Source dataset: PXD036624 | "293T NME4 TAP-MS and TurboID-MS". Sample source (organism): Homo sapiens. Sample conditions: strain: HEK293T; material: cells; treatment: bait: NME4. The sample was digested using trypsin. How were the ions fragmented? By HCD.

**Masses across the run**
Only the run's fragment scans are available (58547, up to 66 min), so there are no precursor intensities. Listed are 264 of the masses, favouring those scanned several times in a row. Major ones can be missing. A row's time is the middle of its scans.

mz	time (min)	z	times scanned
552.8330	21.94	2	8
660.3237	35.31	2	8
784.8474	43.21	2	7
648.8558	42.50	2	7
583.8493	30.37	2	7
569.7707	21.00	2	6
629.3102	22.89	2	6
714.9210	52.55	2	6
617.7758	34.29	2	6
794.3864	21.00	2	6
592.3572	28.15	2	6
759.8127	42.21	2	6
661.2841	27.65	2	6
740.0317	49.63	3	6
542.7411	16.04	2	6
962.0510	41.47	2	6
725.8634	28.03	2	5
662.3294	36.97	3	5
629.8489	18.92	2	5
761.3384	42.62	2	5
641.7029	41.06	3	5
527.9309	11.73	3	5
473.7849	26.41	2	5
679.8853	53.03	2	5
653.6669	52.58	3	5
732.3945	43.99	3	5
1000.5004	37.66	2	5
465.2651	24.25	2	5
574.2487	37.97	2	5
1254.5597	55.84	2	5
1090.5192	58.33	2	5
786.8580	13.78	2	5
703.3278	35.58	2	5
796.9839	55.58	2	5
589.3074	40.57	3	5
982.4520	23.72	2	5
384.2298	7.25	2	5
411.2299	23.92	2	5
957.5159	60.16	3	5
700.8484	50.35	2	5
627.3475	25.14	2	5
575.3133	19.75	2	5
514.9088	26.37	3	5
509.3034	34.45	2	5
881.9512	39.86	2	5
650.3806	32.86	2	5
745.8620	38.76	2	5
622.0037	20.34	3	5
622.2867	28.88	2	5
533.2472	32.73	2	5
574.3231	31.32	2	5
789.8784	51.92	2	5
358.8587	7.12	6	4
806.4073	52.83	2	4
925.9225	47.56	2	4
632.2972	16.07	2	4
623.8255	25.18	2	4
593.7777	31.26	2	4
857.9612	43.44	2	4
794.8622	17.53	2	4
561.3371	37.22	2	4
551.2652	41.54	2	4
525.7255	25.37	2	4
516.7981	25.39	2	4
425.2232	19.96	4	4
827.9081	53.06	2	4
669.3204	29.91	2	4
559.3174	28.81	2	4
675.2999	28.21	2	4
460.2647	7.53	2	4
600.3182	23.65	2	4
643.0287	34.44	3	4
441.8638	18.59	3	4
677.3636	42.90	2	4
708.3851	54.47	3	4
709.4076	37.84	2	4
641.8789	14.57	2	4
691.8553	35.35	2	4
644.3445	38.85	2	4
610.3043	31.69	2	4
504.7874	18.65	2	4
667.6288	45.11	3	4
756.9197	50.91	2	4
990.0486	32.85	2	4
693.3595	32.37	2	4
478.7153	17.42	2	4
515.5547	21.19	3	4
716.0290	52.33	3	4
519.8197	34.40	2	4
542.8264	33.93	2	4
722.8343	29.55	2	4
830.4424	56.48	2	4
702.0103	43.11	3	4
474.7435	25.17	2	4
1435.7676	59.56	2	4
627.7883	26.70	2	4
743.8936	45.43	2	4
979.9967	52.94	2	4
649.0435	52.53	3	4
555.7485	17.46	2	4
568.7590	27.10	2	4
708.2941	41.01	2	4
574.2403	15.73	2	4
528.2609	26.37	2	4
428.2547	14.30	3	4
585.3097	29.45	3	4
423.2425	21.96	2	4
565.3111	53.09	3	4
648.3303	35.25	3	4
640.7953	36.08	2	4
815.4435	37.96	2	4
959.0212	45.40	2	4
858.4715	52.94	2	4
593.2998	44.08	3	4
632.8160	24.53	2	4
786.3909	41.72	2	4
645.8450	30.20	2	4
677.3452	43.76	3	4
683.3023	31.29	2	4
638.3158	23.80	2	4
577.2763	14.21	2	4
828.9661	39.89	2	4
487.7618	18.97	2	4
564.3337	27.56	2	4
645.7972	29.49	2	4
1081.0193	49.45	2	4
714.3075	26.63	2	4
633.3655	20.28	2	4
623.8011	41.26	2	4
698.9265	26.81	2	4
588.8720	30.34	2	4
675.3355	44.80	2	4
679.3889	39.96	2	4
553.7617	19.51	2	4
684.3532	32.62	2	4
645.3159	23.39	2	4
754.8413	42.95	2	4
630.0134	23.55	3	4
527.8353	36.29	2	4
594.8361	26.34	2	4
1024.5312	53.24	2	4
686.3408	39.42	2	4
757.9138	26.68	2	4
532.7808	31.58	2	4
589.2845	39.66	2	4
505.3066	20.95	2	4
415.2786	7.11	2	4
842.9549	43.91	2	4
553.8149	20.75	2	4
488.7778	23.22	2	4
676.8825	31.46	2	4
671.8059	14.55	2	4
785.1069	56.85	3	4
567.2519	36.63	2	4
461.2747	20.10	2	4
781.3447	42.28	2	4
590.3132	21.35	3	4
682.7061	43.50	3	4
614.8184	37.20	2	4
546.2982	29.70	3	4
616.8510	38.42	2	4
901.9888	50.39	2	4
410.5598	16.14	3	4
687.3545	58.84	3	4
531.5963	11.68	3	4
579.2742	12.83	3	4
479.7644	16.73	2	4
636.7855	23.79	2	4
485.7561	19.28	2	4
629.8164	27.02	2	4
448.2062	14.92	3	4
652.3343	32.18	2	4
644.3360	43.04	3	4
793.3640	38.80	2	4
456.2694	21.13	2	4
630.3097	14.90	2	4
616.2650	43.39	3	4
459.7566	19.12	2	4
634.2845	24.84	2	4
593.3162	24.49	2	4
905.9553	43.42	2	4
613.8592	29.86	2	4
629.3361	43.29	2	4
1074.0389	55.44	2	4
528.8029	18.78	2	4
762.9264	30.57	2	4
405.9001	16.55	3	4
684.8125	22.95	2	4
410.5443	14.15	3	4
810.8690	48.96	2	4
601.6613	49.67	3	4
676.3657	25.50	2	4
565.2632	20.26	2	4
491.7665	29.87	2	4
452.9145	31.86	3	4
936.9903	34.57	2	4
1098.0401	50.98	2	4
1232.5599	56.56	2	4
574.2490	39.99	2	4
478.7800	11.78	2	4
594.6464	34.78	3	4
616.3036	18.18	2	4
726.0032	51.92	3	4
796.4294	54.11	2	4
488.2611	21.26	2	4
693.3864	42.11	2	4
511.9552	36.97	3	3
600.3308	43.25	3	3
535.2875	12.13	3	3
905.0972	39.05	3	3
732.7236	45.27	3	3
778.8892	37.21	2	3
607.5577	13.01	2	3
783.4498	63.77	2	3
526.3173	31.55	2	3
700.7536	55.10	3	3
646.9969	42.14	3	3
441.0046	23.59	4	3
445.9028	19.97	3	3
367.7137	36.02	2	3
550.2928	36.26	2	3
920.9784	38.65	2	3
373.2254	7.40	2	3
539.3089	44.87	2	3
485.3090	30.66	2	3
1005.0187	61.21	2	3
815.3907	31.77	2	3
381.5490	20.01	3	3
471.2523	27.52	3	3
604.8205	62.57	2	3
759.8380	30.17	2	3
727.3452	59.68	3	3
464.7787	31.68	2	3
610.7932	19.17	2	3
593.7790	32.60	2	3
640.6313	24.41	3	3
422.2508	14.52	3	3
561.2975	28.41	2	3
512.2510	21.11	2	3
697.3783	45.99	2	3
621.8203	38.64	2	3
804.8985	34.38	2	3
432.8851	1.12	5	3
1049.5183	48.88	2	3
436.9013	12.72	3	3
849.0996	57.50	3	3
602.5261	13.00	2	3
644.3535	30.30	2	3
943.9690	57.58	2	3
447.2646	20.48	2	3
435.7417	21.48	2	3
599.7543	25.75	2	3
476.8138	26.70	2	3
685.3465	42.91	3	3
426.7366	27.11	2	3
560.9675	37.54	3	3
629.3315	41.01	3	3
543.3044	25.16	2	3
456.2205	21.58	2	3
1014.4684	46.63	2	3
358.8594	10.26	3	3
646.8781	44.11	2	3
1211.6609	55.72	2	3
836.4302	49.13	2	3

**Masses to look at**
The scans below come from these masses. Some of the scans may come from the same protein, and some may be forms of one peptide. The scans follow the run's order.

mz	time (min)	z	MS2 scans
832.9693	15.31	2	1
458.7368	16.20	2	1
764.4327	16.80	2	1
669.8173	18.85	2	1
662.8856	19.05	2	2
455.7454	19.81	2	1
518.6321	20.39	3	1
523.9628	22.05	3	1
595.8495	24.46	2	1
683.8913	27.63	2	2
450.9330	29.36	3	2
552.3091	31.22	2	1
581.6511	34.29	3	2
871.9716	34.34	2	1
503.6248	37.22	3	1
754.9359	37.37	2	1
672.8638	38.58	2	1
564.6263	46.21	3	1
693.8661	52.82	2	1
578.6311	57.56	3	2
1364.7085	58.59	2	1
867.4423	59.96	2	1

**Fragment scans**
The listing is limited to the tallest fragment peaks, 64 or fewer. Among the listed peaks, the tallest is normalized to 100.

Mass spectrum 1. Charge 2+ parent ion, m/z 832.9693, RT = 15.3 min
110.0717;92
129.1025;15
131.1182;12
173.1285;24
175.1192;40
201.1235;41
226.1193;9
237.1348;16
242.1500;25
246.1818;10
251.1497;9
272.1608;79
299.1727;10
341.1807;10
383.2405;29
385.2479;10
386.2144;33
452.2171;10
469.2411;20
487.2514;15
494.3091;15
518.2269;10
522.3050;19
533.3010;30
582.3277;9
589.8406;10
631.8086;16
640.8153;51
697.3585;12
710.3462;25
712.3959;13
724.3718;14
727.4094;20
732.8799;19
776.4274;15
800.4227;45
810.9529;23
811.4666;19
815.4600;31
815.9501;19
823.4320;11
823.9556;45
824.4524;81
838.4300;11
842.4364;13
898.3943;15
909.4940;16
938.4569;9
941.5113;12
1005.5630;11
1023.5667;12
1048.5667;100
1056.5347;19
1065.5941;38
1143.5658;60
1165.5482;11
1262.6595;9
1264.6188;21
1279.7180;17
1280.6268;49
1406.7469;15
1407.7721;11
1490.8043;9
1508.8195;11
Peak labels:
175.1192: y1 +R
386.2144: y3 +PN
1065.5941: y9
533.3010: y9++
589.8406: y10++ +I
712.3959: y13++ +GST
776.4274: y14++ +Q
242.1500: b2 +IQ
299.1727: b3 +G
487.2514: b5 +ST
1279.7180: b12
1490.8043: b14 +PN
838.4300: y7-NH3
1048.5667: y9-NH3
1406.7469: y13-NH3
469.2411: b5-H2O
582.3277: b6-H2O
823.9556: p-H2O++
824.4524: p-NH3++
Rank 1: IQGSTIPINQARPNR
Confidence: 90%
Lower-ranked matches: none in contention
Source protein: Mitochondrial 10-formyltetrahydrofolate dehydrogenase (ALDH1L2, Q3SY69) (or a close relative)
Further peaks fit a co-eluting peptide: TVAIHSDVDASSVHVK [z=2] - b2 201.1235, y2 246.1818, b3 272.1608, y3 383.2405, b4 385.2479, b5 522.3050, y7 727.4094, b8 823.4320, y8 842.4364, b9 938.4569, y9 941.5113, y10 1056.5347, y11 1143.5658, y12 1280.6268

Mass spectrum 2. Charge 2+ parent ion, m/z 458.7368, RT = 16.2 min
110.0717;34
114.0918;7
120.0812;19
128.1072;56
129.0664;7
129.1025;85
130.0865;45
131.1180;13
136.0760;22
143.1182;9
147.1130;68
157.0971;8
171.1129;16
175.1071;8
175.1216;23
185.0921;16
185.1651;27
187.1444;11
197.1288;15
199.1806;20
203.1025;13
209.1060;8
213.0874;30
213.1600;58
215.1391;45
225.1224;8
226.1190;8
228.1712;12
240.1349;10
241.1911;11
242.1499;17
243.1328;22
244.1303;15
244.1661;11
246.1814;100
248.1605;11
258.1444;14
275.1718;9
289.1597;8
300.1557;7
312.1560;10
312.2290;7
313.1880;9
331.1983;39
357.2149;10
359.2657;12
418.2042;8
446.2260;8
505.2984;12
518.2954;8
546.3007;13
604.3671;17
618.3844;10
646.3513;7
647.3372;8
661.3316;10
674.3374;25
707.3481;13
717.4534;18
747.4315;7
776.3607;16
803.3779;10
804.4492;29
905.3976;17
Peak labels:
147.1130: y1 +K
331.1983: y3 +PS
446.2260: y4 +D
674.3374: y6 +LD
803.3779: y7 +E
243.1328: b2 +LE
129.1025: y1-H2O
130.0865: y1-NH3
313.1880: y3-H2O
225.1224: b2-H2O
215.1391: a2
Rank 1: LELDDPSK
Confidence: 99%
Lower-ranked matches: none in contention
Source protein: Acetyl-CoA carboxylase 2 (ACACB, O00763)
Further peaks fit a co-eluting peptide: LGELTGTVK [z=2] - b2 171.1129, y2 246.1814, b3 300.1557, y5 505.2984, y6 618.3844, y8 804.4492

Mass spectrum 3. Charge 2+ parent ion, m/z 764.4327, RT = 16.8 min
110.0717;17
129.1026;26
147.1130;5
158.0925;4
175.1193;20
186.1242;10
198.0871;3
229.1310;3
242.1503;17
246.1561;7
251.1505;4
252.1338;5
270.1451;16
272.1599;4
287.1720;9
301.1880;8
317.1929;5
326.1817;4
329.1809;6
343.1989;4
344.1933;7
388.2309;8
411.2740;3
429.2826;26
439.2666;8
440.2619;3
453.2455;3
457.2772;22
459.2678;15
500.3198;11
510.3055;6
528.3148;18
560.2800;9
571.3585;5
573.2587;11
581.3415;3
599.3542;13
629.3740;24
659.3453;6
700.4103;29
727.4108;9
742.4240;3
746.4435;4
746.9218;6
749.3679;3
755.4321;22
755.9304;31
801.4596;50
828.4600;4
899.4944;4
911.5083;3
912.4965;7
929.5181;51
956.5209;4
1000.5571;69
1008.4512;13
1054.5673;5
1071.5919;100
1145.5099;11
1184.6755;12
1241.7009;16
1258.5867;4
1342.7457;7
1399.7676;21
Peak labels:
175.1193: y1 +R
246.1561: y2 +A
317.1929: y3 +A
388.2309: y4 +A
459.2678: y5 +A
629.3740: y7 +GI
700.4103: y8 +A
801.4596: y9 +T
929.5181: y10 +Q
1000.5571: y11 +A
1071.5919: y12 +A
1184.6755: y13 +I
1241.7009: y14 +G
1342.7457: y15 +T
1399.7676: y16 +G
186.1242: b2 +KG
287.1720: b3 +T
344.1933: b4 +G
457.2772: b5 +I
528.3148: b6 +A
599.3542: b7 +A
727.4108: b8 +Q
828.4600: b9 +T
899.4944: b10 +A
956.5209: b11 +G
158.0925: y1-NH3
229.1310: y2-NH3
911.5083: y10-H2O
912.4965: y10-NH3
1054.5673: y12-NH3
270.1451: b3-NH3
326.1817: b4-H2O
439.2666: b5-H2O
510.3055: b6-H2O
581.3415: b7-H2O
429.2826: a5
500.3198: a6
571.3585: a7
755.4321: p-H2O++
242.1503: internal-GIA
272.1599: internal-TGI
329.1809: internal-GTGI
343.1989: internal-TGIA
755.9304: p-H2O++ isotope
Rank 1: KGTGIAAQTAGIAAAAR
Confidence: 99%
Lower-ranked matches: none in contention
Source protein: Small ribosomal subunit protein uS11m (MRPS11, P82912)

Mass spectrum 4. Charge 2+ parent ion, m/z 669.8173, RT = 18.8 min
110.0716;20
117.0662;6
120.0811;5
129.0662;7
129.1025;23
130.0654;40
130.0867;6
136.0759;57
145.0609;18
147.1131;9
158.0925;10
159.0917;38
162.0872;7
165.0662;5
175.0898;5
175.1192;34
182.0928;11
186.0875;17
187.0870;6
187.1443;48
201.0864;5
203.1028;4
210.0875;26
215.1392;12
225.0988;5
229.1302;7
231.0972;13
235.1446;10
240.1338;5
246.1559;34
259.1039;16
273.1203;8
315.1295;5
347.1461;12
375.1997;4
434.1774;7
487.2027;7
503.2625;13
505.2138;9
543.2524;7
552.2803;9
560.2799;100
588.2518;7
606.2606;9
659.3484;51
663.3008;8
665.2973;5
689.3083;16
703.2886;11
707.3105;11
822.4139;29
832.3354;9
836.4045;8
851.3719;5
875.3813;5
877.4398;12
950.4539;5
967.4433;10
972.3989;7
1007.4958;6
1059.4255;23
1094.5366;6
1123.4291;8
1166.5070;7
Peak labels:
147.1131: y1 +K
552.2803: y5
836.4045: y7 +FH
967.4433: y8 +M
145.0609: b2 +SG
259.1039: b3 +N
129.1025: y1-H2O
130.0867: y1-NH3
588.2518: b11-NH3++
117.0662: a2
110.0716: immonium H
120.0811: immonium F
Rank 1: SGNIMFHSFGNK
Confidence: 90%
Lower-ranked matches: none in contention
Source protein: Acetyl-CoA carboxylase 2 (ACACB, O00763)

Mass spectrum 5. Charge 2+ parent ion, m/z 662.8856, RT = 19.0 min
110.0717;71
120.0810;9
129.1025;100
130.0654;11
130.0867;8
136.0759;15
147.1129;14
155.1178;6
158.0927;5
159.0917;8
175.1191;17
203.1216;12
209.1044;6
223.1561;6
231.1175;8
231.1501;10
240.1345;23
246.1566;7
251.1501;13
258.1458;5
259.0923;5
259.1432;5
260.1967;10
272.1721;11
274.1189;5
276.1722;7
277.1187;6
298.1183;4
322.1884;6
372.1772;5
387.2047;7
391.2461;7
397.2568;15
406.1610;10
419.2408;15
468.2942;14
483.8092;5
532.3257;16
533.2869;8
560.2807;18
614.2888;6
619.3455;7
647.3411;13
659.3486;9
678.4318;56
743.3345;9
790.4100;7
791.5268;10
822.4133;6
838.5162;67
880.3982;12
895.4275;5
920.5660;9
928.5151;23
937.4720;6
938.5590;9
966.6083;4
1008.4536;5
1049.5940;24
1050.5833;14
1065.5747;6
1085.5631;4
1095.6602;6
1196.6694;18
Peak labels:
147.1129: y1 +K
260.1967: y2 +I
397.2568: y3 +H
468.2942: y4 +A
678.4318: y6 +PI
920.5660: y8 +EI
1049.5940: y9 +E
1196.6694: y10 +F
276.1722: b2 +KF
647.3411: b5 +EEI
928.5151: b8 +PIA
1065.5747: b9 +H
533.2869: b9++
129.1025: y1-H2O
130.0867: y1-NH3
259.1432: b2-NH3
387.2047: b3-H2O
619.3455: a5
322.1884: internal-IAH
372.1772: internal-EEI
406.1610: internal-FEE
419.2408: internal-PIAH
532.3257: internal-PIAHI
110.0717: immonium H
120.0810: immonium F
Rank 1: KFEEIPIAHIK
Confidence: 99%
Lower-ranked matches: none in contention
Source protein: Small ribosomal subunit protein uS11m (MRPS11, P82912)

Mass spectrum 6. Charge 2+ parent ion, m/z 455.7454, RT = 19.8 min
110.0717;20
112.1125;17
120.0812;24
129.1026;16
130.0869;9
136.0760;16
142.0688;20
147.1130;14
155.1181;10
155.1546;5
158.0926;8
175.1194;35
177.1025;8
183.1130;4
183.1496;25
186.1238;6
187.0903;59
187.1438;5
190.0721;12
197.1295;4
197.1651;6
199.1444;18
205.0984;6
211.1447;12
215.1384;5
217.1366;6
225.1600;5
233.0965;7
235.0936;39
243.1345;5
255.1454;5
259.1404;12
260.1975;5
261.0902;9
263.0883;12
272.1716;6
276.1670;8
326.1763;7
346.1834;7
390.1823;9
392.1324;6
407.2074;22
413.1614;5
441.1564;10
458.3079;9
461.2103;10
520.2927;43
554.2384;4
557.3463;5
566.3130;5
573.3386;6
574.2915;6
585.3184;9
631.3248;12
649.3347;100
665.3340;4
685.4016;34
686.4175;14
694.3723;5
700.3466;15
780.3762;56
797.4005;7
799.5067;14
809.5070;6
Peak labels: -
Rank 1: unassigned

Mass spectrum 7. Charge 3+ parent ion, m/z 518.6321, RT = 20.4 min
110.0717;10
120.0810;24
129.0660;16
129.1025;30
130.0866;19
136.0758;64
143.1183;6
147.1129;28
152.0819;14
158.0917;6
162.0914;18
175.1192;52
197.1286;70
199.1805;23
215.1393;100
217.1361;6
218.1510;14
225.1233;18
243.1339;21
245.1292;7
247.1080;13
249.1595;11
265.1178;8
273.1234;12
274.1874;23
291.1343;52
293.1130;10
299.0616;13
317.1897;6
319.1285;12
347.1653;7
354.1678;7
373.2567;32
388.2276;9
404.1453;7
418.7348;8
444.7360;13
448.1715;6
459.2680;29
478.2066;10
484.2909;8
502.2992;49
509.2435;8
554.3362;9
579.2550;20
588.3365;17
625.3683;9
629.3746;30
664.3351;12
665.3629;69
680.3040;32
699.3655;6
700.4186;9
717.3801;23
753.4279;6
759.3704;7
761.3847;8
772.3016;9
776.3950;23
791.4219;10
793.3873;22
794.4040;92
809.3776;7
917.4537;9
Peak labels: -
Rank 1: no confident match

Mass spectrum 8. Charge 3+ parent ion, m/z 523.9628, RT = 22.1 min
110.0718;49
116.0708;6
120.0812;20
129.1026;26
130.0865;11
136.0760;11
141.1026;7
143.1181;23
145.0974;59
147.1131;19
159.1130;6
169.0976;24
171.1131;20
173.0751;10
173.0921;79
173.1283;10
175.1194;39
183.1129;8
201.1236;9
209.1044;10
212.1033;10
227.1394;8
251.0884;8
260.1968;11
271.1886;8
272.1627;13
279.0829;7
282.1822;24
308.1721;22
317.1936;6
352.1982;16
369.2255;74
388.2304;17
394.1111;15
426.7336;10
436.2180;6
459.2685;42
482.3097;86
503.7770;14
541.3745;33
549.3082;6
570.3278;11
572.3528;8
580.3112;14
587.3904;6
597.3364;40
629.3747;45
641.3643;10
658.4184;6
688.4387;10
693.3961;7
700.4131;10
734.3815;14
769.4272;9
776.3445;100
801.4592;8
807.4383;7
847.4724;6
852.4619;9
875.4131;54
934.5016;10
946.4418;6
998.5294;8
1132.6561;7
Peak labels:
175.1194: y1 +R
317.1936: y3 +AA
388.2304: y4 +A
459.2685: y5 +A
572.3528: y6 +I
629.3747: y7 +G
700.4131: y8 +A
801.4592: y9 +T
171.1131: b1 +[Acetyl]-K
570.3278: b6
641.3643: b7 +A
769.4272: b8 +Q
998.5294: b11 +TAG
852.4619: b9-H2O
426.7336: b9-H2O++
143.1181: a1
272.1627: internal-TGI
Rank 1: [Acetyl]-KGTGIAAQTAGIAAAAR
Confidence: 30%
Lower-ranked matches: anything else [70%]
Source protein: Small ribosomal subunit protein uS11m (MRPS11, P82912), if the peptide is right

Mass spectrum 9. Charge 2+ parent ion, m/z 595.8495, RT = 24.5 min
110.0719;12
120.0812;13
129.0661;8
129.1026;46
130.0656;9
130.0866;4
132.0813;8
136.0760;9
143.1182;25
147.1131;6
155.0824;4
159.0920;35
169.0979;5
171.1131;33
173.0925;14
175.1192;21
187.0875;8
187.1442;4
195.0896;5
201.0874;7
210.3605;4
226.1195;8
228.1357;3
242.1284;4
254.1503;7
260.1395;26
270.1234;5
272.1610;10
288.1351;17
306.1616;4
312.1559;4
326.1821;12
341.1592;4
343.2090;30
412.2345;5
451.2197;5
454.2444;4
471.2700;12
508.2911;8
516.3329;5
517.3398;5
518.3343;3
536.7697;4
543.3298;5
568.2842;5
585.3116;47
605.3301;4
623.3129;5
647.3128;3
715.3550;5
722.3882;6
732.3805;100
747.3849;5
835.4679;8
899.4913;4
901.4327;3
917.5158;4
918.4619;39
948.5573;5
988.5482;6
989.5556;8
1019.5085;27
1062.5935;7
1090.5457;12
Peak labels:
175.1192: y1 +R
508.2911: y4 +YGL
623.3129: y5 +D
312.1559: y5++
722.3882: y6 +V
835.4679: y7 +L
948.5573: y8 +I
1062.5935: y9 +N
226.1195: b2-NH3
136.0760: immonium Y
Rank 1: KNILVDYGLR
Confidence: 90%
Lower-ranked matches: none in contention
Source protein: Acetyl-CoA carboxylase 2 (ACACB, O00763)

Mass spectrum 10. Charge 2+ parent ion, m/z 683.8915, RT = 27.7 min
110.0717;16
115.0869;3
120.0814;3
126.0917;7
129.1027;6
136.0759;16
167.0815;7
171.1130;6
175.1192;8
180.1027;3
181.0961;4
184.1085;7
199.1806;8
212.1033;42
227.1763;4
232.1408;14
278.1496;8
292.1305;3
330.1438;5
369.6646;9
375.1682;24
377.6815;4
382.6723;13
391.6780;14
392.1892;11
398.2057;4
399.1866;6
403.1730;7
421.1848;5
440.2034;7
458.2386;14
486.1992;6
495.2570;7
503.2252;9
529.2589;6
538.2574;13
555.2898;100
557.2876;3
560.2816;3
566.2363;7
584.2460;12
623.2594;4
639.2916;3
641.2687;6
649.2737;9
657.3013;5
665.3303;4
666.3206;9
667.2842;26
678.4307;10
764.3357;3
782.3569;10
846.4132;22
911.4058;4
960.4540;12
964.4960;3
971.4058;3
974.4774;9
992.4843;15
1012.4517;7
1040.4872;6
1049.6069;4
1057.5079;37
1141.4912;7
Peak labels: -
Rank 1: not identified

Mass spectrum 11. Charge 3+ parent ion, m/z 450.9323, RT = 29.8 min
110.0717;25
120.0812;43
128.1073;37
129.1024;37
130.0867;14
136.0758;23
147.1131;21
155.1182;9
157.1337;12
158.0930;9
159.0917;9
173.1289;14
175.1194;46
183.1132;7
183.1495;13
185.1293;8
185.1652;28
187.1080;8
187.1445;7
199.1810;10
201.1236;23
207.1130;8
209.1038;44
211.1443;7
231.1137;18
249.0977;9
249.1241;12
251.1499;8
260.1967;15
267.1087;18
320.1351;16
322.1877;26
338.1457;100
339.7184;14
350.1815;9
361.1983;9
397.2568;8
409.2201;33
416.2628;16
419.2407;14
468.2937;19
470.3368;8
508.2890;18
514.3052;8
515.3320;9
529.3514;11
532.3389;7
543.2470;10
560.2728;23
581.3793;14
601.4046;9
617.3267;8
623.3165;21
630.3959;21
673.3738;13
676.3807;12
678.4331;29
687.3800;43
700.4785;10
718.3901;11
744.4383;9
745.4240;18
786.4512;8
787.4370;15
Compared with scan 5, the neutral mass is about 26.02 Da heavier. Recurring here: scan 5's y1, y2, y3, y4 and y6.
Peak labels:
147.1131: y1 +K
260.1967: y2 +I
397.2568: y3 +H
468.2937: y4 +A
581.3793: y5 +I
678.4331: y6 +P
339.7184: y6++
155.1182: b1 +[Delta:H(2)C(2)]-K
560.2728: b4 +FEE
129.1024: y1-H2O
130.0867: y1-NH3
207.1130: b3-H2O++
543.2470: b4-NH3
322.1877: internal-IAH
419.2407: internal-PIAH
110.0717: immonium H
120.0812: immonium F
Rank 1: [Delta:H(2)C(2)]-KFEEIPIAHIK
Confidence: 65%
Lower-ranked matches: anything else [35%]
Source protein: Small ribosomal subunit protein uS11m (MRPS11, P82912), if the peptide is right

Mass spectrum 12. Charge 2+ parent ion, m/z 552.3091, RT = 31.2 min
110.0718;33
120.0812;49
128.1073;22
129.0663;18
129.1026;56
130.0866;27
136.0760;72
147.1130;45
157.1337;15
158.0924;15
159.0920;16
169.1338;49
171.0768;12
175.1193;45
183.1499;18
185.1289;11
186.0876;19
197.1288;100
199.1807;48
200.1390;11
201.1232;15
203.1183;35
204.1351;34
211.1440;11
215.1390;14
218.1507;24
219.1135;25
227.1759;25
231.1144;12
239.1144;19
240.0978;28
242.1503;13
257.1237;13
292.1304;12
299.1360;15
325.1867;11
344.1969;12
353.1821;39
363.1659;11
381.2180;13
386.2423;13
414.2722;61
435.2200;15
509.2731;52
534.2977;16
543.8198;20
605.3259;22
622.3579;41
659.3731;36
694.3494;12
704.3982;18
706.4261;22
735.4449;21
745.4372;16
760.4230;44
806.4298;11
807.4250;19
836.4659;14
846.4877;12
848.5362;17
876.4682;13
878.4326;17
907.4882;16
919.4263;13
Peak labels:
147.1130: y1 +K
204.1351: y2 +G
414.2722: y4 +PI
659.3731: y7 +GST
760.4230: y8 +T
907.4882: y9 +F
197.1288: b2 +[Delta:H(2)C(2)]-LG
344.1969: b3 +F
129.1026: y1-H2O
130.0866: y1-NH3
169.1338: a2
363.1659: internal-GFTG
120.0812: immonium F
Rank 1: [Delta:H(2)C(2)]-LGFTGSTPIGK
Confidence: 90%
Lower-ranked matches: none in contention
Source protein: Mitochondrial 10-formyltetrahydrofolate dehydrogenase (ALDH1L2, Q3SY69)

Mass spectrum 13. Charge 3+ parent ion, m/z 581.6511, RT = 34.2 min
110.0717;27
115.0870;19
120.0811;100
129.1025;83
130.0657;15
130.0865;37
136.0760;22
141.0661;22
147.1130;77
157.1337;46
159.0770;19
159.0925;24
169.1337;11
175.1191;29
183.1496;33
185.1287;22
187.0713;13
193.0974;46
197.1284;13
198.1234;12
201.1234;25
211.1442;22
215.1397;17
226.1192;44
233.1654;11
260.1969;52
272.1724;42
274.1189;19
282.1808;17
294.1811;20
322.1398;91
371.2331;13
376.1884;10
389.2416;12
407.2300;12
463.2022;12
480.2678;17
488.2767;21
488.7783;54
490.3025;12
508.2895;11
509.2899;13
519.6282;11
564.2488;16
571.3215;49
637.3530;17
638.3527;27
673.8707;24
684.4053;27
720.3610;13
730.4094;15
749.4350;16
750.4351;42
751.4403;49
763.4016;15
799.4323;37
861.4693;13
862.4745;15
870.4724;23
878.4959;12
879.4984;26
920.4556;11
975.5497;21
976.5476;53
Peak labels:
147.1130: y1 +K
294.1811: y2 +F
197.1284: y3++ +V
490.3025: y4 +P
763.4016: y7 +DGT
638.3527: y12++
673.8707: y13++ +A
730.4094: y14++ +L
519.6282: y15+++ +P
187.0713: b2 +AD
129.1025: y1-H2O
130.0865: y1-NH3
159.0770: a2
282.1808: internal-PLA
120.0811: immonium F
Rank 1: ADPLALAAEKDGTPVFK
Confidence: 99%
Lower-ranked matches: none in contention
Source protein: Mitochondrial 10-formyltetrahydrofolate dehydrogenase (ALDH1L2, Q3SY69)

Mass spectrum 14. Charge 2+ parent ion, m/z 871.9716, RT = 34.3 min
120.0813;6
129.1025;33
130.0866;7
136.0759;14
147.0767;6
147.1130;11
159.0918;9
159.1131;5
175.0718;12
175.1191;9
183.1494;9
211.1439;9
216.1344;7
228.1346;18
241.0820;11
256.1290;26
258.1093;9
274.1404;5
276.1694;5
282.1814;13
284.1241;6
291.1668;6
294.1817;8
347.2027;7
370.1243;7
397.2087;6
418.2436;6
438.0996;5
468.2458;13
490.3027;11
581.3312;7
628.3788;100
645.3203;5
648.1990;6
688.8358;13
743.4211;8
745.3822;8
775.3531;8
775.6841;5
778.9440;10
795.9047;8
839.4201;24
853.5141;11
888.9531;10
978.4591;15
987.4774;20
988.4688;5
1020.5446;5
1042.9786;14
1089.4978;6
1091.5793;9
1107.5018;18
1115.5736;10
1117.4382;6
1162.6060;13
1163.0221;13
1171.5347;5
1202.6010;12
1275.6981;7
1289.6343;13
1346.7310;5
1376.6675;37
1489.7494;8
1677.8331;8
Same neutral mass as scan 13, in a different charge state and at about the same time. Recurring here: scan 13's y1, y2 and y4.
Peak labels:
147.1130: y1 +K
294.1817: y2 +F
490.3027: y4 +PV
1020.5446: y9
1091.5793: y10 +A
1162.6060: y11 +A
1275.6981: y12 +L
1346.7310: y13 +A
778.9440: y15++ +PL
284.1241: b3 +ADP
397.2087: b4 +L
468.2458: b5 +A
581.3312: b6 +L
129.1025: y1-H2O
130.0866: y1-NH3
276.1694: y2-H2O
745.3822: y7-H2O
256.1290: a3
282.1814: internal-PLA
120.0813: immonium F
Rank 1: ADPLALAAEKDGTPVFK
Confidence: 99%
Lower-ranked matches: none in contention
Source protein: Mitochondrial 10-formyltetrahydrofolate dehydrogenase (ALDH1L2, Q3SY69)

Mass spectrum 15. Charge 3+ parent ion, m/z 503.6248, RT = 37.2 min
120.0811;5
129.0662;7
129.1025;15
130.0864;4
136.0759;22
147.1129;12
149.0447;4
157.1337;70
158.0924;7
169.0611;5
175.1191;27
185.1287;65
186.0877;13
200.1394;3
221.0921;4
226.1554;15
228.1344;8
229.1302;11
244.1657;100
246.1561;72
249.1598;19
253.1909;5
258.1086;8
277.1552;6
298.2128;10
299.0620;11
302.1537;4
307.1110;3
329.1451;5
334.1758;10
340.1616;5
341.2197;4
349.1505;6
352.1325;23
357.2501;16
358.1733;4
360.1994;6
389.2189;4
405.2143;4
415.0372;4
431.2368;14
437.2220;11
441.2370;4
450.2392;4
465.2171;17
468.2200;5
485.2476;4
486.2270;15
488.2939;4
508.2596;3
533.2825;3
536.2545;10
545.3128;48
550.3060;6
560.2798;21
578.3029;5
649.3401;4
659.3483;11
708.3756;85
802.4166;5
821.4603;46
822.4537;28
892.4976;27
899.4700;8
Peak labels:
175.1191: y1 +R
360.1994: y3 +GQ
431.2368: y4 +A
802.4166: y9
899.4700: y10 +P
450.2392: y10++
158.0924: y1-NH3
441.2370: y10-H2O++
129.1025: a2
Rank 1: GVINIIPGSGGIAGQR
Confidence: 90%
Lower-ranked matches: none in contention
Source protein: Mitochondrial 10-formyltetrahydrofolate dehydrogenase (ALDH1L2, Q3SY69)

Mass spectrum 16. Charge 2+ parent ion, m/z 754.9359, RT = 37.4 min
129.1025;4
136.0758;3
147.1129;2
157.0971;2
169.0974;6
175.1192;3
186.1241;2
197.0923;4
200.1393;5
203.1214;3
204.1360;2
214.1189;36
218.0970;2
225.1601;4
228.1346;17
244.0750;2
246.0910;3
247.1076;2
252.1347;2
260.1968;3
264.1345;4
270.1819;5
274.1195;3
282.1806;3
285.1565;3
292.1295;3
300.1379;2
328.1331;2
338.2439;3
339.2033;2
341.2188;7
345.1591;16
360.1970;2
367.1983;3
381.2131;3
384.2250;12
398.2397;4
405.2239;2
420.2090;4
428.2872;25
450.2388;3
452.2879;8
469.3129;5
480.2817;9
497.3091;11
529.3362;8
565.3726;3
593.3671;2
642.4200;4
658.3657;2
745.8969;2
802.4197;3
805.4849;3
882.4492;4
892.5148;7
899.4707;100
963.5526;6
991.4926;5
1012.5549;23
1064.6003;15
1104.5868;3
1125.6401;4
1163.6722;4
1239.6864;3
The same neutral mass as scan 15, in a different charge state and at about the same time. The peaks in common include that scan's y1, y3, y9, y10 and y10++.
Peak labels:
175.1192: y1 +R
360.1970: y3 +GQ
658.3657: y7
802.4197: y9 +GS
899.4707: y10 +P
450.2388: y10++
1012.5549: y11 +I
1125.6401: y12 +I
1239.6864: y13 +N
157.0971: b2 +GV
270.1819: b3 +I
384.2250: b4 +N
497.3091: b5 +I
882.4492: y10-NH3
367.1983: b4-NH3
480.2817: b5-NH3
593.3671: b6-NH3
129.1025: a2
469.3129: a5
200.1393: internal-IN-CO
228.1346: internal-IN
341.2188: internal-INI
Rank 1: GVINIIPGSGGIAGQR
Confidence: 99%
Lower-ranked matches: none in contention
Source protein: Mitochondrial 10-formyltetrahydrofolate dehydrogenase (ALDH1L2, Q3SY69)

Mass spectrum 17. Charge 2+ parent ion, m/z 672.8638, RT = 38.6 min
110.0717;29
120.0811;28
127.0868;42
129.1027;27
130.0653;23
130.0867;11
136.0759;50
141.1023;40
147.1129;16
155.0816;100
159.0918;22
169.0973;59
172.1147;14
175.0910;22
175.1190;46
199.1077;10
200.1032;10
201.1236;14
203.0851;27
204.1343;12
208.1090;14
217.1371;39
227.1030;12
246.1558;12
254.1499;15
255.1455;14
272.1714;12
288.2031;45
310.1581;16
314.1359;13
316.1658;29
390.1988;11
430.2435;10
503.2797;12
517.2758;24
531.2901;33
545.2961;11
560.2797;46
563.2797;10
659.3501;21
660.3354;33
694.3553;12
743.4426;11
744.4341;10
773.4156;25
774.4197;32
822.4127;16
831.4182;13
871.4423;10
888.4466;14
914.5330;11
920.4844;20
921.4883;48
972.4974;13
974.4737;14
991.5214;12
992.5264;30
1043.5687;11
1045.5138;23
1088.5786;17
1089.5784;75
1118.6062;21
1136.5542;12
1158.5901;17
Peak labels:
147.1129: y1 +K
204.1343: y2 +G
390.1988: y4 +AD
503.2797: y5 +I
914.5330: y9
1043.5687: y10 +E
203.0851: b2 +AM
129.1027: y1-H2O
130.0867: y1-NH3
175.0910: a2
Rank 1: AMVEAVQLIADGK
Confidence: 90%
Lower-ranked matches: none in contention
Source protein: Mitochondrial 10-formyltetrahydrofolate dehydrogenase (ALDH1L2, Q3SY69)

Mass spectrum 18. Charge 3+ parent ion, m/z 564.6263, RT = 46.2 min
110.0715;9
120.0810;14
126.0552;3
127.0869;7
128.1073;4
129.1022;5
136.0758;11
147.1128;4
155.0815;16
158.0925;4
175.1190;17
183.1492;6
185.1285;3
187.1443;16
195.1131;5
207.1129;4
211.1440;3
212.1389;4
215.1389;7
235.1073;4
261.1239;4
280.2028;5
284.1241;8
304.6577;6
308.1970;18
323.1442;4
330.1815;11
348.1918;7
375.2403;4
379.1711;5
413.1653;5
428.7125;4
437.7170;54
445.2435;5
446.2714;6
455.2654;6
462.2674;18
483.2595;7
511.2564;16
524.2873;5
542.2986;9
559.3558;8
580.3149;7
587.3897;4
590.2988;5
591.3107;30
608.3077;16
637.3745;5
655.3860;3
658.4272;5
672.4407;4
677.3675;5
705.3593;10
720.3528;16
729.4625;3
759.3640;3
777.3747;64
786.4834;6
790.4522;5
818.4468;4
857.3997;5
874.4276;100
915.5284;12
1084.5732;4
Peak labels:
175.1190: y1 +R
462.2674: y4 +SSL
591.3107: y5 +E
720.3528: y6 +E
777.3747: y7 +G
874.4276: y8 +P
437.7170: y8++
1084.5732: y10 +PI
235.1073: b2 +FS
348.1918: b3 +I
511.2564: b4 +Y
608.3077: b5 +P
705.3593: b6 +P
818.4468: b7 +I
158.0925: y1-NH3
445.2435: y4-NH3
759.3640: y7-H2O
857.3997: y8-NH3
428.7125: y8-H2O++
330.1815: b3-H2O
590.2988: b5-H2O
207.1129: a2
483.2595: a4
580.3149: a5
677.3675: a6
790.4522: a7
127.0869: internal-PG-CO
155.0815: internal-PG
183.1492: internal-PI-CO
195.1131: internal-PP
211.1440: internal-PI
261.1239: internal-YP
284.1241: internal-PGE
308.1970: internal-PPI
413.1653: internal-PGEE
120.0810: immonium F
136.0758: immonium Y
Rank 1: FSIYPPIPGEESSLR
Confidence: 99%
Lower-ranked matches: none in contention
Source protein: Small ribosomal subunit protein uS11m (MRPS11, P82912)

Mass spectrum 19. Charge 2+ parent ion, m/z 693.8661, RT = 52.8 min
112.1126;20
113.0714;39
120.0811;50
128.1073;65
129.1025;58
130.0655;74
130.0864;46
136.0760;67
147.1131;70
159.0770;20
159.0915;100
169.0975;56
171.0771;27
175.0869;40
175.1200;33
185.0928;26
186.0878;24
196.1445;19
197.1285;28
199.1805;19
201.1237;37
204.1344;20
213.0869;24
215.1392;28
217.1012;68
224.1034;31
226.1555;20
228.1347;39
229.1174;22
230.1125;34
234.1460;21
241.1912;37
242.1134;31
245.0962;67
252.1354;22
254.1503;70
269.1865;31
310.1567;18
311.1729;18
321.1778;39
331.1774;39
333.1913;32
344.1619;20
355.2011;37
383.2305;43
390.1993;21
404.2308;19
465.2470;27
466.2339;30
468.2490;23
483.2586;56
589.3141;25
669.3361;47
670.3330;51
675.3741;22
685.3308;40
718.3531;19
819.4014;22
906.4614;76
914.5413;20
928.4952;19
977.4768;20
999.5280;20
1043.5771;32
Relative to scan 17, the neutral mass is about 42.00 Da heavier. Recurring here: scan 17's y1, y2, y4, y9 and y10. Moved by the same mass: that scan's b2 to 245.0962.
Peak labels:
147.1131: y1 +K
204.1344: y2 +G
390.1993: y4 +AD
914.5413: y9
1043.5771: y10 +E
245.0962: b2 +[Acetyl]-AM
344.1619: b3 +V
129.1025: y1-H2O
130.0864: y1-NH3
217.1012: a2
Rank 1: [Acetyl]-AMVEAVQLIADGK
Confidence: 85%
Lower-ranked matches: anything else [15%]
Source protein: Mitochondrial 10-formyltetrahydrofolate dehydrogenase (ALDH1L2, Q3SY69)

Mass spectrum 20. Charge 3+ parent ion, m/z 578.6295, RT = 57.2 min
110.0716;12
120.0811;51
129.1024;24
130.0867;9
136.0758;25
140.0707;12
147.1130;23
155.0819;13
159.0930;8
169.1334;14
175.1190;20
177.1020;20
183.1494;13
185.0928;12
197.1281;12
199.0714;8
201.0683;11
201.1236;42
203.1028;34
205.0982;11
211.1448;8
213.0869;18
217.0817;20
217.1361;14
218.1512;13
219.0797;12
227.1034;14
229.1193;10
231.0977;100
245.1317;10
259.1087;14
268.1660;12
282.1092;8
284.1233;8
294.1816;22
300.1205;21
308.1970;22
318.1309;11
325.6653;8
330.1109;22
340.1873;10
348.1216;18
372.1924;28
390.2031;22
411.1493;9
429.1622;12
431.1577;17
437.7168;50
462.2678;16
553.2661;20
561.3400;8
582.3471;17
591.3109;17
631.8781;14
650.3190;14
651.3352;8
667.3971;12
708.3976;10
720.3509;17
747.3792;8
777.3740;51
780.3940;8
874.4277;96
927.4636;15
Against scan 18, this peptide measures about 42.01 Da heavier. Recurring here: that scan's y1, y4, y5, y6, y7, y8 and y8++. Moved by the same mass: that scan's b3 to 390.2031, b4 to 553.2661, b5 to 650.3190, b6 to 747.3792.
Peak labels:
175.1190: y1 +R
462.2678: y4 +SSL
591.3109: y5 +E
720.3509: y6 +E
777.3740: y7 +G
874.4277: y8 +P
437.7168: y8++
390.2031: b3 +[Acetyl]-FSI
553.2661: b4 +Y
650.3190: b5 +P
747.3792: b6 +P
259.1087: b2-H2O
372.1924: b3-H2O
268.1660: internal-IPG
284.1233: internal-PGE
308.1970: internal-PPI
120.0811: immonium F
136.0758: immonium Y
Rank 1: [Acetyl]-FSIYPPIPGEESSLR
Confidence: 85%
Lower-ranked matches: anything else [15%]
Source protein: Small ribosomal subunit protein uS11m (MRPS11, P82912)

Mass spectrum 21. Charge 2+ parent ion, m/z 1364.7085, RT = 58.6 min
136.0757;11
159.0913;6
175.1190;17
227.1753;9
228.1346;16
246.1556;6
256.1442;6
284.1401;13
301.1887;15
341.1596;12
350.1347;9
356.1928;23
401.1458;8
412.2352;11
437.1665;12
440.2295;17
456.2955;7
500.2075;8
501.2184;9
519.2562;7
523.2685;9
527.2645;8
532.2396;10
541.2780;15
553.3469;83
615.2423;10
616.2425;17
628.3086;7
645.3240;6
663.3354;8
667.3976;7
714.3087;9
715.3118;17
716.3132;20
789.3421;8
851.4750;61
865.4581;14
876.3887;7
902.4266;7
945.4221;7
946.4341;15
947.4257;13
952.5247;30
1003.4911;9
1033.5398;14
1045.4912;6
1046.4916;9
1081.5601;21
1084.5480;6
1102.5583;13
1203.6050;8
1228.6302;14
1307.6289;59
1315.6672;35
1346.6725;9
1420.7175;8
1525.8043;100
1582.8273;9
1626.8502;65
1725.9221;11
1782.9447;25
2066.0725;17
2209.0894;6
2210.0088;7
Peak labels:
175.1190: y1 +R
246.1556: y2 +A
456.2955: y4 +PL
553.3469: y5 +P
851.4750: y8 +PSN
952.5247: y9 +T
1081.5601: y10 +E
1228.6302: y11 +F
1315.6672: y12 +S
1525.8043: y14 +PI
1626.8502: y15 +T
1725.9221: y16 +V
1782.9447: y17 +G
2066.0725: y19 +PW
1033.5398: y19++
227.1753: b2 +LL
663.3354: b6
1003.4911: b9 +PWG
1102.5583: b10 +V
1203.6050: b11 +T
645.3240: b6-H2O
1084.5480: b10-H2O
256.1442: internal-PW-CO
284.1401: internal-PW
341.1596: internal-PWG
350.1347: internal-YGE
437.1665: internal-YGES
440.2295: internal-PWGV
541.2780: internal-PWGVT
136.0757: immonium Y
159.0913: immonium W
Rank 1: LLYGESPWGVTPISFETPSNPPLAR
Confidence: 99%
Lower-ranked matches: none in contention
Source protein: Acetyl-CoA carboxylase 2 (ACACB, O00763)

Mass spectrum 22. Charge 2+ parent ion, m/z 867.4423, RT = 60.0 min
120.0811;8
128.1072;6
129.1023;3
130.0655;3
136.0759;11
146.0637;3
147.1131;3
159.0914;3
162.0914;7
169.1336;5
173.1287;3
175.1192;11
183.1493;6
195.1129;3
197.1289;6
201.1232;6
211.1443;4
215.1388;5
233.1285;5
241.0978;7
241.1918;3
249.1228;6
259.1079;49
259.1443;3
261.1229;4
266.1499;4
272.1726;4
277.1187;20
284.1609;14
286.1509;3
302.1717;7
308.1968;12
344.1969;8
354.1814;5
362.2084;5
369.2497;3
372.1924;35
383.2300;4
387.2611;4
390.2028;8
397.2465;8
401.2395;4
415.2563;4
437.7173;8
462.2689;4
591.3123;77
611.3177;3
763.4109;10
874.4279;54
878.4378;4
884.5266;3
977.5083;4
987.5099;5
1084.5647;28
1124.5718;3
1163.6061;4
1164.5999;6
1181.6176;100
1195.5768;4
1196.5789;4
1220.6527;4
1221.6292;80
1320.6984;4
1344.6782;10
The same neutral mass as scan 20, in a different charge state, but 3 min later. The peaks in common include that scan's b3, y1, y4, y5, y8 and y8++.
Peak labels:
175.1192: y1 +R
462.2689: y4 +SSL
591.3123: y5 +E
874.4279: y8 +PGE
437.7173: y8++
987.5099: y9 +I
1084.5647: y10 +P
1181.6176: y11 +P
1344.6782: y12 +Y
277.1187: b2 +[Acetyl]-FS
390.2028: b3 +I
1163.6061: y11-H2O
1164.5999: y11-NH3
259.1079: b2-H2O
372.1924: b3-H2O
162.0914: a1
249.1228: a2
362.2084: a3
173.1287: internal-SI-CO
183.1493: internal-PI-CO
195.1129: internal-PP
201.1232: internal-SI
211.1443: internal-PI
233.1285: internal-YP-CO
261.1229: internal-YP
308.1968: internal-PPI
120.0811: immonium F
136.0759: immonium Y
Rank 1: [Acetyl]-FSIYPPIPGEESSLR
Confidence: 85%
Lower-ranked matches: anything else [15%]
Source protein: Small ribosomal subunit protein uS11m (MRPS11, P82912)

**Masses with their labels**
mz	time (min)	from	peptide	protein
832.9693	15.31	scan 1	IQGSTIPINQARPNR	ALDH1L2 (or a close relative)
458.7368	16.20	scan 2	LELDDPSK	ACACB
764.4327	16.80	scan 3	KGTGIAAQTAGIAAAAR	MRPS11
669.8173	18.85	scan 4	SGNIMFHSFGNK	ACACB
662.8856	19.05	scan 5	KFEEIPIAHIK	MRPS11
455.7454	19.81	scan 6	unknown	-
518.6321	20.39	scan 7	unknown	-
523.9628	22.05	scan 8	[Acetyl]-KGTGIAAQTAGIAAAAR (only a guess)	MRPS11, if the peptide is right
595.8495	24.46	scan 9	KNILVDYGLR	ACACB
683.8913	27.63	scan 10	unknown	-
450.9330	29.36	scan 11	[Delta:H(2)C(2)]-KFEEIPIAHIK (uncertain)	MRPS11, if the peptide is right
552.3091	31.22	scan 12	[Delta:H(2)C(2)]-LGFTGSTPIGK	ALDH1L2
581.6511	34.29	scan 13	ADPLALAAEKDGTPVFK	ALDH1L2
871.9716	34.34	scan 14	ADPLALAAEKDGTPVFK	ALDH1L2
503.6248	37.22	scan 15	GVINIIPGSGGIAGQR	ALDH1L2
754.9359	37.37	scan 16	GVINIIPGSGGIAGQR	ALDH1L2
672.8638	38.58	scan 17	AMVEAVQLIADGK	ALDH1L2
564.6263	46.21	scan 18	FSIYPPIPGEESSLR	MRPS11
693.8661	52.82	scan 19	[Acetyl]-AMVEAVQLIADGK	ALDH1L2
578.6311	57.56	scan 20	[Acetyl]-FSIYPPIPGEESSLR	MRPS11
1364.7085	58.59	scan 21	LLYGESPWGVTPISFETPSNPPLAR	ACACB
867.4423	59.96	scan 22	[Acetyl]-FSIYPPIPGEESSLR	MRPS11

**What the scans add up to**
- Scans 1, 12, 13, 14, 15, 16, 17 and 19: 5 peptides of Mitochondrial 10-formyltetrahydrofolate dehydrogenase (ALDH1L2, Q3SY69). These scans cover residues 61-77, 197-209, 561-575, 642-657 and 667-677 of its 923 residues. 1 of the peptides could also come from a close relative.
- Scans 2, 4, 9 and 21: 4 peptides of Acetyl-CoA carboxylase 2 (ACACB, O00763). These scans cover residues 621-645, 961-968, 1450-1459 and 1672-1683 of its 2458 residues.
- Scans 3, 5, 18, 20 and 22: 3 peptides of Small ribosomal subunit protein uS11m (MRPS11, P82912). These scans cover residues 60-74, 79-89 and 122-138 of its 194 residues. Scans 8 and 11 may belong here too.